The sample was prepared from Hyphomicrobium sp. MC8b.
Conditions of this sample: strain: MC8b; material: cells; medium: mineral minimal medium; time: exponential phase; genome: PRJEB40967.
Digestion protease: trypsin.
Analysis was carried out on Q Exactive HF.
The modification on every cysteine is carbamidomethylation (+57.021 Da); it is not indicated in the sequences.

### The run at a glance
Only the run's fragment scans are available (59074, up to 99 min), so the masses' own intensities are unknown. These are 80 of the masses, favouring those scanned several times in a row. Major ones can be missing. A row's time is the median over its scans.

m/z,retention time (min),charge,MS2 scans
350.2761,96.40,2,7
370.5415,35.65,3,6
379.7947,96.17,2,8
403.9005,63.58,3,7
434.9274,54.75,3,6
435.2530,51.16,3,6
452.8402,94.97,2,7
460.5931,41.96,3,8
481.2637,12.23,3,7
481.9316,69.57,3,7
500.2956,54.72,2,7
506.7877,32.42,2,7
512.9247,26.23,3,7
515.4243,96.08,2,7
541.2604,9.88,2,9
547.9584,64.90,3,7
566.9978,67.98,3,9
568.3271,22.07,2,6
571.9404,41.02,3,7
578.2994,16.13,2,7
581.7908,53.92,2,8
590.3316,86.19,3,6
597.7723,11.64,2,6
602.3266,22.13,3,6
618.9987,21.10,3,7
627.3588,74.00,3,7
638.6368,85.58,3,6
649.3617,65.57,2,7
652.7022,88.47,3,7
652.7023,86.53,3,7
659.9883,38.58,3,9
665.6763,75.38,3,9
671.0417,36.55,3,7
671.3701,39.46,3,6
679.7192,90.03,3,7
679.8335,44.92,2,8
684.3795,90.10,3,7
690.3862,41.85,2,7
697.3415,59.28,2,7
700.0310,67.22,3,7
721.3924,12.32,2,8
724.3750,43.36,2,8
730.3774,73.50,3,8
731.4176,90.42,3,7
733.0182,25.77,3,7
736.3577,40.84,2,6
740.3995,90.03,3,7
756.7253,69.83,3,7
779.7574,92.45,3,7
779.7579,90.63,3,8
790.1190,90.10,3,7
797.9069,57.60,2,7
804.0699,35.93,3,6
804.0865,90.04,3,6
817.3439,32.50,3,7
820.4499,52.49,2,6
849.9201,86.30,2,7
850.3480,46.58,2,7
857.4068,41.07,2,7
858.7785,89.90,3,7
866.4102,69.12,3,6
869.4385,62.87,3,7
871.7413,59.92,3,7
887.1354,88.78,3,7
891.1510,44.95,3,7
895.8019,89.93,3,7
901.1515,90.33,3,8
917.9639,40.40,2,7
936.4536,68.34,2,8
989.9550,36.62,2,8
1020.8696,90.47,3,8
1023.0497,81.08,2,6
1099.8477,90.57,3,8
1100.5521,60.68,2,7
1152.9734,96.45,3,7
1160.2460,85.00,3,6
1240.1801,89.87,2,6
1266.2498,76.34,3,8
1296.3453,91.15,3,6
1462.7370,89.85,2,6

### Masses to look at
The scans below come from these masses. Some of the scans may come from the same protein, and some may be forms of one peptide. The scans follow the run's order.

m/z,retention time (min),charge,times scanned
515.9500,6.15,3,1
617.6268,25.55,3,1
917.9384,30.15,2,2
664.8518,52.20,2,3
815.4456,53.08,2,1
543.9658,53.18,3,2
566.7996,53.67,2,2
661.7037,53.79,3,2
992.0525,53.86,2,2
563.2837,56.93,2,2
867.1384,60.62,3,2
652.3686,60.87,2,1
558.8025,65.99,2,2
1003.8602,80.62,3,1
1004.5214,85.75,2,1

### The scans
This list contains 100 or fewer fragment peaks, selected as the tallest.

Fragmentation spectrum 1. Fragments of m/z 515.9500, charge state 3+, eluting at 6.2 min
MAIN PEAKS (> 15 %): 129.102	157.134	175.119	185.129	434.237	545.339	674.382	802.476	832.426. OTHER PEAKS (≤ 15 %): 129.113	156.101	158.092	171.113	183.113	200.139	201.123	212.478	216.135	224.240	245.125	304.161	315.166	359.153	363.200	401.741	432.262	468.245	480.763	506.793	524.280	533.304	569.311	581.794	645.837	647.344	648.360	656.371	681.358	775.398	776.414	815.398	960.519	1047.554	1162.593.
Best candidate: AIAKDSKGQNVATSR, confident
Peak annotations:
129.113: imm R
157.134: a(2)+
158.092: y(1)-NH3+
171.113: int VA
175.119: y(1)+
185.129: b(2)+
200.139: int AK
216.135: int SK
245.125: y(2)-NH3+
315.166: y(6)-H2O++
363.200: y(3)+
434.237: y(4)+
480.763: y(9)++
524.280: y(10)++
533.304: y(5)+
581.794: y(11)++
645.837: y(12)++
647.344: y(6)+
681.358: y(13)++
775.398: y(7)+
815.398: y(8)-NH3+
832.426: y(8)+
960.519: y(9)+
1047.554: y(10)+
1162.593: y(11)+

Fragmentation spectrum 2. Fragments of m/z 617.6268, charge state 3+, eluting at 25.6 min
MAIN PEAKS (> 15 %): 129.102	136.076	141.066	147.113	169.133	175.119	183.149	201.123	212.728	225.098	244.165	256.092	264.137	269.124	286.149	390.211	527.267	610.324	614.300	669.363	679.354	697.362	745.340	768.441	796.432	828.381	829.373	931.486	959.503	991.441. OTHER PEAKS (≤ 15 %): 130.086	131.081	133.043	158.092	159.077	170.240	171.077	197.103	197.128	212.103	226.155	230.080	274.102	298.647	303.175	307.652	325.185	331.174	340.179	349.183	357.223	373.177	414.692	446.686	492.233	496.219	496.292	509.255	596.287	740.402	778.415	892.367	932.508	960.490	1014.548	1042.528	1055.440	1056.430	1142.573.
Best candidate: not identified

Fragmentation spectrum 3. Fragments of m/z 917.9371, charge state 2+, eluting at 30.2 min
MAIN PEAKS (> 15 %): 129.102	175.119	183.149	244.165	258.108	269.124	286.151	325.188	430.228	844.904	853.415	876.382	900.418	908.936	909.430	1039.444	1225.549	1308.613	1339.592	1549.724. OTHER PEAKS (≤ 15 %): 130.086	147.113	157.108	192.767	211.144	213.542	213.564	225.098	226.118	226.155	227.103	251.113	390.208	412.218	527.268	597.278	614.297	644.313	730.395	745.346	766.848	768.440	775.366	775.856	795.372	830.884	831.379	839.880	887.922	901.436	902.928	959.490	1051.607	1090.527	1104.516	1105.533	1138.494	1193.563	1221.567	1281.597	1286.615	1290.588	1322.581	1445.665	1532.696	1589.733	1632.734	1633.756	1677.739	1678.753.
Best candidate: unidentified

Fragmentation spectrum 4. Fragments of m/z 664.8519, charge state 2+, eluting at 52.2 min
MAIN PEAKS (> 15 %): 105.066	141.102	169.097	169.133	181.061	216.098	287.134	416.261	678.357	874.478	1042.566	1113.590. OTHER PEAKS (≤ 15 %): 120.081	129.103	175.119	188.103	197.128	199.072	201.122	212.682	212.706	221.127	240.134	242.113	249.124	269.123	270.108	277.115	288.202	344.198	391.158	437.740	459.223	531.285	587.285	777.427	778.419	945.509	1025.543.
Best candidate: SQAPAPVFDQIR, confident
Peak annotations:
120.081: imm F
141.102: int AP-CO
169.097: int AP
169.133: int PV-CO
175.119: y(1)+
188.103: a(2)+
197.128: int PV
199.072: b(2)-NH3+
216.098: b(2)+
240.134: int APA
269.123: b(3)-H2O+
270.108: b(3)-NH3+
287.134: b(3)+
288.202: y(2)+
344.198: int PVF
391.158: int FDQ
416.261: y(3)+
437.740: y(7)++
459.223: int PVFD
531.285: y(4)+
587.285: int PVFDQ
678.357: y(5)+
777.427: y(6)+
874.478: y(7)+
945.509: y(8)+
1025.543: y(9)-NH3+
1042.566: y(9)+
1113.590: y(10)+

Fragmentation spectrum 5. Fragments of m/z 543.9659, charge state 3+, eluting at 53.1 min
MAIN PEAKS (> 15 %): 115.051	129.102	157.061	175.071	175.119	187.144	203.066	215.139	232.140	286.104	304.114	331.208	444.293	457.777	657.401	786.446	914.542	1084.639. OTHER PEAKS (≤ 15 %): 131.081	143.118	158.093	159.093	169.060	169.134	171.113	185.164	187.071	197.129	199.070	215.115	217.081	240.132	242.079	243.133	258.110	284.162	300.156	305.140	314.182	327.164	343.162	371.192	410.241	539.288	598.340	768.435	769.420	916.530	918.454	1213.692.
Best candidate: SDTLEGLKENVIVGR, confident
Peak annotations:
143.118: int GL-CO
158.093: y(1)-NH3+
169.060: int EG-H2O
171.113: int GL
175.071: a(2)+
175.119: y(1)+
187.071: int EG
187.144: int TL-CO
197.129: int TL-H2O
199.070: int DT-H2O
203.066: b(2)+
215.115: y(2)-NH3+
215.139: int TL
217.081: int DT
232.140: y(2)+
243.133: int LE
286.104: b(3)-H2O+
300.156: int LEG
304.114: b(3)+
314.182: y(3)-NH3+
331.208: y(3)+
343.162: int ENV
444.293: y(4)+
457.777: y(8)++
598.340: y(11)-H2O++
657.401: y(6)+
768.435: y(7)-H2O+
769.420: y(7)-NH3+
786.446: y(7)+
914.542: y(8)+
1084.639: y(10)+
1213.692: y(11)+

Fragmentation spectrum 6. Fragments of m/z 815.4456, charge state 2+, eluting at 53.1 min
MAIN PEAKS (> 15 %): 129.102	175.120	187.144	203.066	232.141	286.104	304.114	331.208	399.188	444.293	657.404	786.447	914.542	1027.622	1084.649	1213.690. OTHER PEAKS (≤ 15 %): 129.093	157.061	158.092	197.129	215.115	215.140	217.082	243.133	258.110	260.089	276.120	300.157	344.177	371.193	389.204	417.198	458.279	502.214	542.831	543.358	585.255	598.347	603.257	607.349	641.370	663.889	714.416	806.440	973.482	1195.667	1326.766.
Same neutral mass as scan 5, at another charge and at about the same time. The peaks in common include that scan's y(2)+, y(3)+, y(4)+, y(6)+, y(7)+, y(8)+, y(10)+ and y(11)+.
Best candidate: SDTLEGLKENVIVGR, confident
Peak annotations:
158.092: y(1)-NH3+
175.120: y(1)+
187.144: int TL-CO
197.129: int TL-H2O
203.066: b(2)+
215.115: y(2)-NH3+
215.140: int TL
217.082: int DT
232.141: y(2)+
243.133: int LE
276.120: a(3)+
286.104: b(3)-H2O+
300.157: int LEG
304.114: b(3)+
331.208: y(3)+
389.204: a(4)+
399.188: b(4)-H2O+
417.198: b(4)+
444.293: y(4)+
542.831: y(10)++
543.358: y(5)+
585.255: b(6)-H2O+
598.347: y(11)-H2O++
603.257: b(6)+
607.349: y(11)++
657.404: y(6)+
663.889: y(12)++
714.416: y(13)++
786.447: y(7)+
806.440: p-H2O++
914.542: y(8)+
973.482: b(9)+
1027.622: y(9)+
1084.649: y(10)+
1213.690: y(11)+
1326.766: y(12)+

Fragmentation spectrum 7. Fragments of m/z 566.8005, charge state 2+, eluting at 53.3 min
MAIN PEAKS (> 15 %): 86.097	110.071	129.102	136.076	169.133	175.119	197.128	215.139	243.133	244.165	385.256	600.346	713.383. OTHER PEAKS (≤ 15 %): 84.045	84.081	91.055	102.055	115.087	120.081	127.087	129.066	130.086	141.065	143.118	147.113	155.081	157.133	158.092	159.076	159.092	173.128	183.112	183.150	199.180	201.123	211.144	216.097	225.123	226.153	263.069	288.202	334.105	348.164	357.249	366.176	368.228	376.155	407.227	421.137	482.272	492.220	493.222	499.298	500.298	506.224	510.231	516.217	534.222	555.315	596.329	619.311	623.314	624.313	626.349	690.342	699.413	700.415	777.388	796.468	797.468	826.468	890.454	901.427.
Best candidate: ELLSAM[Oxidation]DLPK, confident
Peak annotations:
84.045: imm E-H2O
84.081: imm K-NH3
86.097: imm L/I
102.055: a(1)+
129.102: y(1)-H2O+
130.086: y(1)-NH3+
147.113: y(1)+
215.139: a(2)+
225.123: b(2)-H2O+
226.153: y(2)-H2O+
243.133: b(2)+
244.165: y(2)+
334.105: int AM[Oxidation]D
357.249: y(3)+
376.155: int M[Oxidation]DL
421.137: int SAM[Oxidation]D
555.315: y(5)-CH4SO+
619.311: y(5)+
626.349: y(6)-CH4SO+
690.342: y(6)+
713.383: y(7)-CH4SO+
826.468: y(8)-CH4SO+
Probable co-eluting peptide: DLHSGIYGGPVTNPIR, 3+, precursor 565.97. Ions: y(1)+ 175.119, y(2)+ 288.202, b(3)+ 366.176, y(3)+ 385.256, y(4)+ 499.298, b(5)+ 510.231, y(5)+ 600.346, b(6)+ 623.314, y(6)+ 699.413, y(7)+ 796.468

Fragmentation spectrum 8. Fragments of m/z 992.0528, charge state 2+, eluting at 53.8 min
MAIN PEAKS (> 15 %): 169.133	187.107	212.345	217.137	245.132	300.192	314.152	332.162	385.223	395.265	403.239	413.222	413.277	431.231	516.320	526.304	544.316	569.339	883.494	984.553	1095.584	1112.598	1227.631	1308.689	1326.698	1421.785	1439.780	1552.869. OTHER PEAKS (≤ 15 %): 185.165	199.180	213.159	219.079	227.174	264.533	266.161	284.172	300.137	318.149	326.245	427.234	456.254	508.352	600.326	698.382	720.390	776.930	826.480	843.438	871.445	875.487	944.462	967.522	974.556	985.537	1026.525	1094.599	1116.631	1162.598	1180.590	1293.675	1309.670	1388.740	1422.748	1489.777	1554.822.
Best candidate: IMSVIIVDQSGK[Methyl]ELATHK, unlikely; else IMSVIIVDQSGKE[Methyl]LATHK, unlikely
Same sequence; the site is what is uncertain.
Peak annotations (first sequence):
185.165: int VI-CO
187.107: int SV
199.180: int II-CO
213.159: int VI
217.137: a(2)+
219.079: int MS
227.174: int II
245.132: b(2)+
266.161: y(2)-H2O+
284.172: y(2)+
300.137: int MSV-H2O
300.192: int SVI
314.152: b(3)-H2O+
318.149: int MSV
326.245: int VII
332.162: b(3)+
385.223: y(3)+
403.239: a(4)+
413.222: b(4)-H2O+
413.277: int SVII
431.231: b(4)+
456.254: y(4)+
516.320: a(5)+
526.304: b(5)-H2O+
544.316: b(5)+
569.339: y(5)+
698.382: y(6)+
720.390: y(13)++
776.930: y(14)++
826.480: y(15)++
967.522: y(9)-NH3+
984.553: y(9)+
1094.599: y(10)-H2O+
1095.584: y(10)-NH3+
1112.598: y(10)+
1227.631: y(11)+
1308.689: y(12)-H2O+
1309.670: y(12)-NH3+
1326.698: y(12)+
1421.785: y(13)-H2O+
1422.748: y(13)-NH3+
1439.780: y(13)+
1552.869: y(14)+

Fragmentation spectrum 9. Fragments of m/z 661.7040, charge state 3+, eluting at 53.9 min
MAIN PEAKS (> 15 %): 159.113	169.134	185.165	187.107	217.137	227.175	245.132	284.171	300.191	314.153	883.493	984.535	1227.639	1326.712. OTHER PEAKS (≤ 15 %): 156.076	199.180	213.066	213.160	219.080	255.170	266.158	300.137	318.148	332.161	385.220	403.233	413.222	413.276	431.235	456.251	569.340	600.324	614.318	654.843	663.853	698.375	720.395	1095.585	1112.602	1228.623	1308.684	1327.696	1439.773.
Best candidate: IMSVIIVDQSGK[Methyl]ELATHK, possible; else IMSVIIVDQSGKE[Methyl]LATHK, unlikely; else IMSVIIVD[Methyl]QSGKELATHK, unlikely
Same sequence; the site is what is uncertain.
Peak annotations (first sequence):
159.113: int SV-CO
185.165: int VI-CO
187.107: int SV
199.180: int II-CO
213.160: int VI
217.137: a(2)+
219.080: int MS
227.175: int II
245.132: b(2)+
266.158: y(2)-H2O+
284.171: y(2)+
300.137: int MSV-H2O
300.191: int SVI
314.153: b(3)-H2O+
318.148: int MSV
332.161: b(3)+
385.220: y(3)+
413.222: b(4)-H2O+
413.276: int SVII
431.235: b(4)+
456.251: y(4)+
569.340: y(5)+
614.318: y(11)++
654.843: y(12)-H2O++
663.853: y(12)++
698.375: y(6)+
720.395: y(13)++
984.535: y(9)+
1095.585: y(10)-NH3+
1112.602: y(10)+
1227.639: y(11)+
1308.684: y(12)-H2O+
1326.712: y(12)+
1439.773: y(13)+

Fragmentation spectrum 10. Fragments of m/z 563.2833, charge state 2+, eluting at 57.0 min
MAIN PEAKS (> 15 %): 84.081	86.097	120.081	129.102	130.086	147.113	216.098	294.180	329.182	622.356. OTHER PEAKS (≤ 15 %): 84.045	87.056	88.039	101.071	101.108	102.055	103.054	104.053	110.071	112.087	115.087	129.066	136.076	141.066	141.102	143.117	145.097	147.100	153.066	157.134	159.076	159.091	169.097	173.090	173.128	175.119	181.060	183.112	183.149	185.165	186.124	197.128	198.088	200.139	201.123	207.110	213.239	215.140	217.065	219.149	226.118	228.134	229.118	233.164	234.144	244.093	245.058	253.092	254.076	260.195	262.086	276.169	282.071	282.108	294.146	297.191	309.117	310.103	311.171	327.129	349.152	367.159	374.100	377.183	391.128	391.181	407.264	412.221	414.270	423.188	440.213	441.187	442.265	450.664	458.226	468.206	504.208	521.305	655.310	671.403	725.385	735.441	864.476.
Best candidate: M[Oxidation]NEITNIFK, confident
Peak annotations:
84.045: imm E-H2O
84.081: imm K-NH3
86.097: imm L/I
87.056: imm N
101.108: imm K
102.055: imm E
104.053: imm M
120.081: imm F
129.102: y(1)-H2O+
130.086: y(1)-NH3+
147.113: y(1)+
197.128: int IT-H2O
198.088: b(2)-CH4SO+
200.139: int NI-CO
215.140: int IT
216.098: int TN
228.134: int NI
244.093: int NE
245.058: b(2)-NH3+
262.086: b(2)+
276.169: y(2)-H2O+
294.180: y(2)+
311.171: int ITN-H2O
327.129: b(3)-CH4SO+
329.182: int ITN
374.100: b(3)-NH3+
391.128: b(3)+
407.264: y(3)+
440.213: b(4)-CH4SO+
442.265: int ITNI
458.226: int NEIT
504.208: b(4)+
521.305: y(4)+
622.356: y(5)+
735.441: y(6)+
864.476: y(7)+

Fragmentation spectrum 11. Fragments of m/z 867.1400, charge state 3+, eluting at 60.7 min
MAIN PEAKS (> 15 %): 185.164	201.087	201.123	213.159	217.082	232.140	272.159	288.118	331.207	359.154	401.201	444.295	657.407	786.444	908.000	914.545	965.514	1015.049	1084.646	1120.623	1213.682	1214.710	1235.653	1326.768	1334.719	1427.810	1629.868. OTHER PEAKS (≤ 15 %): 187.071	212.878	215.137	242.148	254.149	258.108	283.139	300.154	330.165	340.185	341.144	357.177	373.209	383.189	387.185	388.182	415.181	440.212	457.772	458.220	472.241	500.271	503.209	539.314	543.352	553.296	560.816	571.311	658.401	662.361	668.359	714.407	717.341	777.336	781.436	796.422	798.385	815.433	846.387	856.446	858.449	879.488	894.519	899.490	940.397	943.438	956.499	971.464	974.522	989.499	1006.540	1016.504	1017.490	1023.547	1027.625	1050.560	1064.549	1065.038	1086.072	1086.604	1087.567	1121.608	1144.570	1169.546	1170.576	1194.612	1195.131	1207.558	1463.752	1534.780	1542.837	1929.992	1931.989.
Relative to scan 6, the neutral mass is about 969.52 Da heavier. Recurring here: that scan's y(6)+, y(7)+, y(8)+, y(9)+, y(10)+, y(11)+, y(12)+ and y(13)++.
Best candidate: VLTDAAVN[Deamidated]GKSDTLEGLKENVIVGR, confident
Peak annotations:
185.164: a(2)+
187.071: int DA
213.159: b(2)+
215.137: int LT
217.082: int TD
232.140: y(2)+
242.148: int AAV
258.108: int DAA
288.118: int TDA
300.154: int LEG
330.165: int LTD
331.207: y(3)+
357.177: int DAAV
359.154: int TDAA
388.182: int N[Deamidated]GKS
401.201: int LTDA
444.295: y(4)+
457.772: y(8)++
500.271: b(5)+
543.352: y(5)+
553.296: b(6)-H2O+
571.311: b(6)+
657.407: y(6)+
714.407: y(13)++
786.444: y(7)+
815.433: y(15)++
879.488: y(16)++
899.490: y(17)-NH3++
908.000: y(17)++
914.545: y(8)+
956.499: y(18)-H2O++
965.514: y(18)++
1006.540: y(19)-NH3++
1015.049: y(19)++
1027.625: y(9)+
1050.560: y(20)++
1084.646: y(10)+
1086.072: y(21)++
1213.682: y(11)+
1326.768: y(12)+
1427.810: y(13)+
1542.837: y(14)+
1629.868: y(15)+
1929.992: y(18)+

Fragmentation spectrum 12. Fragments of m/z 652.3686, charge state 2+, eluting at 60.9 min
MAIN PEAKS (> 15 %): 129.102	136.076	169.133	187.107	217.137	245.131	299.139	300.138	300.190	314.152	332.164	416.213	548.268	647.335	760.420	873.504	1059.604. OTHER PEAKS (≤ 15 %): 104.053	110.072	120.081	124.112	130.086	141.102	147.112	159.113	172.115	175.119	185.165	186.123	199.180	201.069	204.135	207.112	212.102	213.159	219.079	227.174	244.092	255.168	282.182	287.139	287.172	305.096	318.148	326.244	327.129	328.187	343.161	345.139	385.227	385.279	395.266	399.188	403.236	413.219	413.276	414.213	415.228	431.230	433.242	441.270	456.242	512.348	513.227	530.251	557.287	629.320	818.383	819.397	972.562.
Best candidate: unidentified

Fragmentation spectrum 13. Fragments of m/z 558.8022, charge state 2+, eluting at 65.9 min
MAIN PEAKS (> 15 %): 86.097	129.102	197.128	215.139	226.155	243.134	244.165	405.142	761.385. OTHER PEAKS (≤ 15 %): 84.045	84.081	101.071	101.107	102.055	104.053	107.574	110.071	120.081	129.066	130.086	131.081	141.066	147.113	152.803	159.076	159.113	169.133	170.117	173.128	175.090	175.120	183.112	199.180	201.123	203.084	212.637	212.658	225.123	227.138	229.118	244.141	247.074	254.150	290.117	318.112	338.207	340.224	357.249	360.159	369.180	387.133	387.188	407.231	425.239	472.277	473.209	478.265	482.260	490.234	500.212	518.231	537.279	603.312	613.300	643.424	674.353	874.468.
Compared with scan 7, this peptide measures about 16.00 Da lighter. Shared peaks include scan 7's b(2)+, y(1)+, y(2)+ and y(3)+. Moved by the same mass: that scan's y(5)+ to 603.312, y(6)+ to 674.353.
Best candidate: ELLSAMDLPK, confident
Peak annotations:
84.045: imm E-H2O
84.081: imm K-NH3
86.097: imm L/I
101.107: imm K
102.055: a(1)+
104.053: imm M
129.102: y(1)-H2O+
130.086: y(1)-NH3+
131.081: int SA-CO
141.066: int SA-H2O
147.113: y(1)+
159.076: int SA
173.128: int LS-CO
175.090: int AM-CO
183.112: int LS-H2O
201.123: int LS
203.084: int AM
215.139: a(2)+
225.123: b(2)-H2O+
226.155: y(2)-H2O+
227.138: y(2)-NH3+
229.118: int DL
243.134: b(2)+
244.165: y(2)+
247.074: int MD
290.117: int SAM
318.112: int AMD
338.207: b(3)-H2O+
340.224: y(3)-NH3+
357.249: y(3)+
360.159: int MDL
405.142: int SAMD
425.239: b(4)-H2O+
472.277: y(4)+
603.312: y(5)+
674.353: y(6)+
761.385: y(7)+
874.468: y(8)+

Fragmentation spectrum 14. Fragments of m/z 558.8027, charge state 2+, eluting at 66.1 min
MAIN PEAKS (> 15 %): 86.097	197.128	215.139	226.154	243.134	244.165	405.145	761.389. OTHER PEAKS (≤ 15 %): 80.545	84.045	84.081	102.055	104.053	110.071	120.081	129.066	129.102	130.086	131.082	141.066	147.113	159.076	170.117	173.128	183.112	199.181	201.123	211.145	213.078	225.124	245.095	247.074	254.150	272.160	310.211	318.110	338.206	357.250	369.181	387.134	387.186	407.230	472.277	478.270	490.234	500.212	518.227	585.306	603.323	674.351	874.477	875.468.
Same precursor as scan 13 and at about the same time. The peaks in common include scan 13's y(1)+, y(2)+, y(3)+, y(4)+, y(5)+, y(6)+, y(7)+ and y(8)+.
Best candidate: ELLSAMDLPK, confident
Peak annotations:
84.045: imm E-H2O
84.081: imm K-NH3
86.097: imm L/I
102.055: a(1)+
104.053: imm M
129.102: y(1)-H2O+
130.086: y(1)-NH3+
131.082: int SA-CO
141.066: int SA-H2O
147.113: y(1)+
159.076: int SA
173.128: int LS-CO
183.112: int LS-H2O
201.123: int LS
211.145: int LP
215.139: a(2)+
225.124: b(2)-H2O+
226.154: y(2)-H2O+
243.134: b(2)+
244.165: y(2)+
247.074: int MD
254.150: int LSA-H2O
272.160: int LSA
318.110: int AMD
338.206: b(3)-H2O+
357.250: y(3)+
405.145: int SAMD
472.277: y(4)+
585.306: y(5)-H2O+
603.323: y(5)+
674.351: y(6)+
761.389: y(7)+
874.477: y(8)+

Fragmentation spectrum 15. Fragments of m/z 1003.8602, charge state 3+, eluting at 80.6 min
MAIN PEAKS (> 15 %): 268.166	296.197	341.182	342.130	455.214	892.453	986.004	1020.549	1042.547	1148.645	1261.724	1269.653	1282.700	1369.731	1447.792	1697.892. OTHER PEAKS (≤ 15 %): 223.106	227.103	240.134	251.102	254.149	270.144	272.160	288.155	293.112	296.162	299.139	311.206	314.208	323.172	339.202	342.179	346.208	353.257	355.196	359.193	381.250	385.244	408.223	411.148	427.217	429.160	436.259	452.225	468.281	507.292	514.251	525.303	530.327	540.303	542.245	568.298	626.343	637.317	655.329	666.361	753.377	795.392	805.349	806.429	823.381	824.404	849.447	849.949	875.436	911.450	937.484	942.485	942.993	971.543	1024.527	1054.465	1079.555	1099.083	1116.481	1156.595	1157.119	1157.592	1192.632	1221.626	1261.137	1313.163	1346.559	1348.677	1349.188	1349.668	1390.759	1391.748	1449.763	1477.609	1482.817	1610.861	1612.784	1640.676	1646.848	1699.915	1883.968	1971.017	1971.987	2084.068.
Best candidate: ISIASPEDILSWSYGEIKKPETINYR, confident
Peak annotations:
223.106: int SY-CO
227.103: int PE
251.102: int SY
254.149: int SIA-H2O
272.160: int SIA
296.197: b(3)-H2O+
314.208: b(3)+
342.130: int PED
355.196: int KPE
359.193: int SIAS
385.244: b(4)+
429.160: int SPED
452.225: y(3)+
455.214: int PEDI
568.298: int PEDIL
655.329: int PEDILS
666.361: y(5)+
795.392: y(6)+
849.447: y(14)++
849.949: y(14)++ M+1
875.436: y(7)-NH3+
892.453: y(7)+
942.485: y(15)++
942.993: y(15)++ M+1
986.004: y(16)++
1020.549: y(8)+
1042.547: y(17)++
1099.083: y(18)++
1148.645: y(9)+
1156.595: y(19)++
1261.137: y(21)-NH3++
1261.724: y(10)+
1269.653: y(21)++
1313.163: y(22)++
1348.677: y(23)++
1349.188: y(23)++ M+1
1390.759: y(11)+
1447.792: y(12)+
1610.861: y(13)+
1697.892: y(14)+
1883.968: y(15)+
1971.017: y(16)+
1971.987: b(18)-H2O+
2084.068: y(17)+

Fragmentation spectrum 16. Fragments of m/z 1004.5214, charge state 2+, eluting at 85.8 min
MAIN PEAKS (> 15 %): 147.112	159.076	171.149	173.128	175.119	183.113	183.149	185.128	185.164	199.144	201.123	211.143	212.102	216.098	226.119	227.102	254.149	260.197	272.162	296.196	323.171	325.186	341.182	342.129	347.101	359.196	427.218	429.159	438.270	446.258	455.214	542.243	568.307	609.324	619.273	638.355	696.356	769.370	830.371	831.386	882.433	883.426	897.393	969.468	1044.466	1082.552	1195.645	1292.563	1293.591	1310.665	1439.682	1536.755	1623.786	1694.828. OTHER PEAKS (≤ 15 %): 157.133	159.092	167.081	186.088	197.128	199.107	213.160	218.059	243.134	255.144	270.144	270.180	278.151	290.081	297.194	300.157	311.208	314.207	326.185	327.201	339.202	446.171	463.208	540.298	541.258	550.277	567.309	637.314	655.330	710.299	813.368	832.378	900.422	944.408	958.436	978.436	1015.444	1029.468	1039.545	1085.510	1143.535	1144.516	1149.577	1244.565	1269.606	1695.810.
Compared with scan 15, the neutral mass is about 1001.53 Da lighter. Recurring here: scan 15's b(3)+. Moved by the same mass: scan 15's y(9)+ to 147.112 (y(1)+ here), y(10)+ to 260.197 (y(2)+ here), y(12)+ to 446.258 (y(4)+ here), y(13)+ to 609.324 (y(5)+ here), y(14)+ to 696.356 (y(6)+ here).
Best candidate: ISIASPEDILSWSYGEIK, confident
Peak annotations:
147.112: y(1)+
159.092: imm W
173.128: a(2)+
183.113: b(2)-H2O+
201.123: b(2)+
254.149: int SIA-H2O
260.197: y(2)+
272.162: int SIA
296.196: b(3)-H2O+
300.157: int GEI
314.207: b(3)+
342.129: int PED
429.159: int SPED
446.258: y(4)+
455.214: int PEDI
609.324: y(5)+
655.330: int PEDILS
696.356: y(6)+
882.433: y(7)+
969.468: y(8)+
1082.552: y(9)+
1195.645: y(10)+
1310.665: y(11)+
1536.755: y(13)+
1623.786: y(14)+
1694.828: y(15)+

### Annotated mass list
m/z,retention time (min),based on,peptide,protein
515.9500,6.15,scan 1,AIAKDSKGQNVATSR,a variant or close relative of rpoC
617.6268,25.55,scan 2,unknown,-
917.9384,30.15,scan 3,unknown,-
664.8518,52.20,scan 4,SQAPAPVFDQIR,rpoC
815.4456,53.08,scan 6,SDTLEGLKENVIVGR,a variant or close relative of rpoC
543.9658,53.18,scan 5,SDTLEGLKENVIVGR,a variant or close relative of rpoC
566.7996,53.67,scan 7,ELLSAM[Oxidation]DLPK,a variant or close relative of rpoC
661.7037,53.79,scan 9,IMSVIIVDQSGK[Methyl]ELATHK (uncertain),"a variant or close relative of rpoC, if the peptide is right"
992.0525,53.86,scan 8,IMSVIIVDQSGK[Methyl]ELATHK (only a guess),"a variant or close relative of rpoC, if the peptide is right"
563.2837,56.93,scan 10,M[Oxidation]NEITNIFK,rpoC
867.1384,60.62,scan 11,VLTDAAVN[Deamidated]GKSDTLEGLKENVIVGR,a variant or close relative of rpoC
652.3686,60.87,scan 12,unknown,-
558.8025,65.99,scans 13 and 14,ELLSAMDLPK,a variant or close relative of rpoC
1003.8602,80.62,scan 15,ISIASPEDILSWSYGEIKKPETINYR,rpoC
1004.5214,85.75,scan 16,ISIASPEDILSWSYGEIK,rpoC

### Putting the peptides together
- Scans 1, 4, 5, 6, 7, 10, 11, 13, 14, 15 and 16: 8 peptides of DNA-directed RNA polymerase subunit beta' (rpoC, A0A1I7ND08, Hyphomicrobium facile) or of its close relatives. Scans 8 and 9 may belong here too.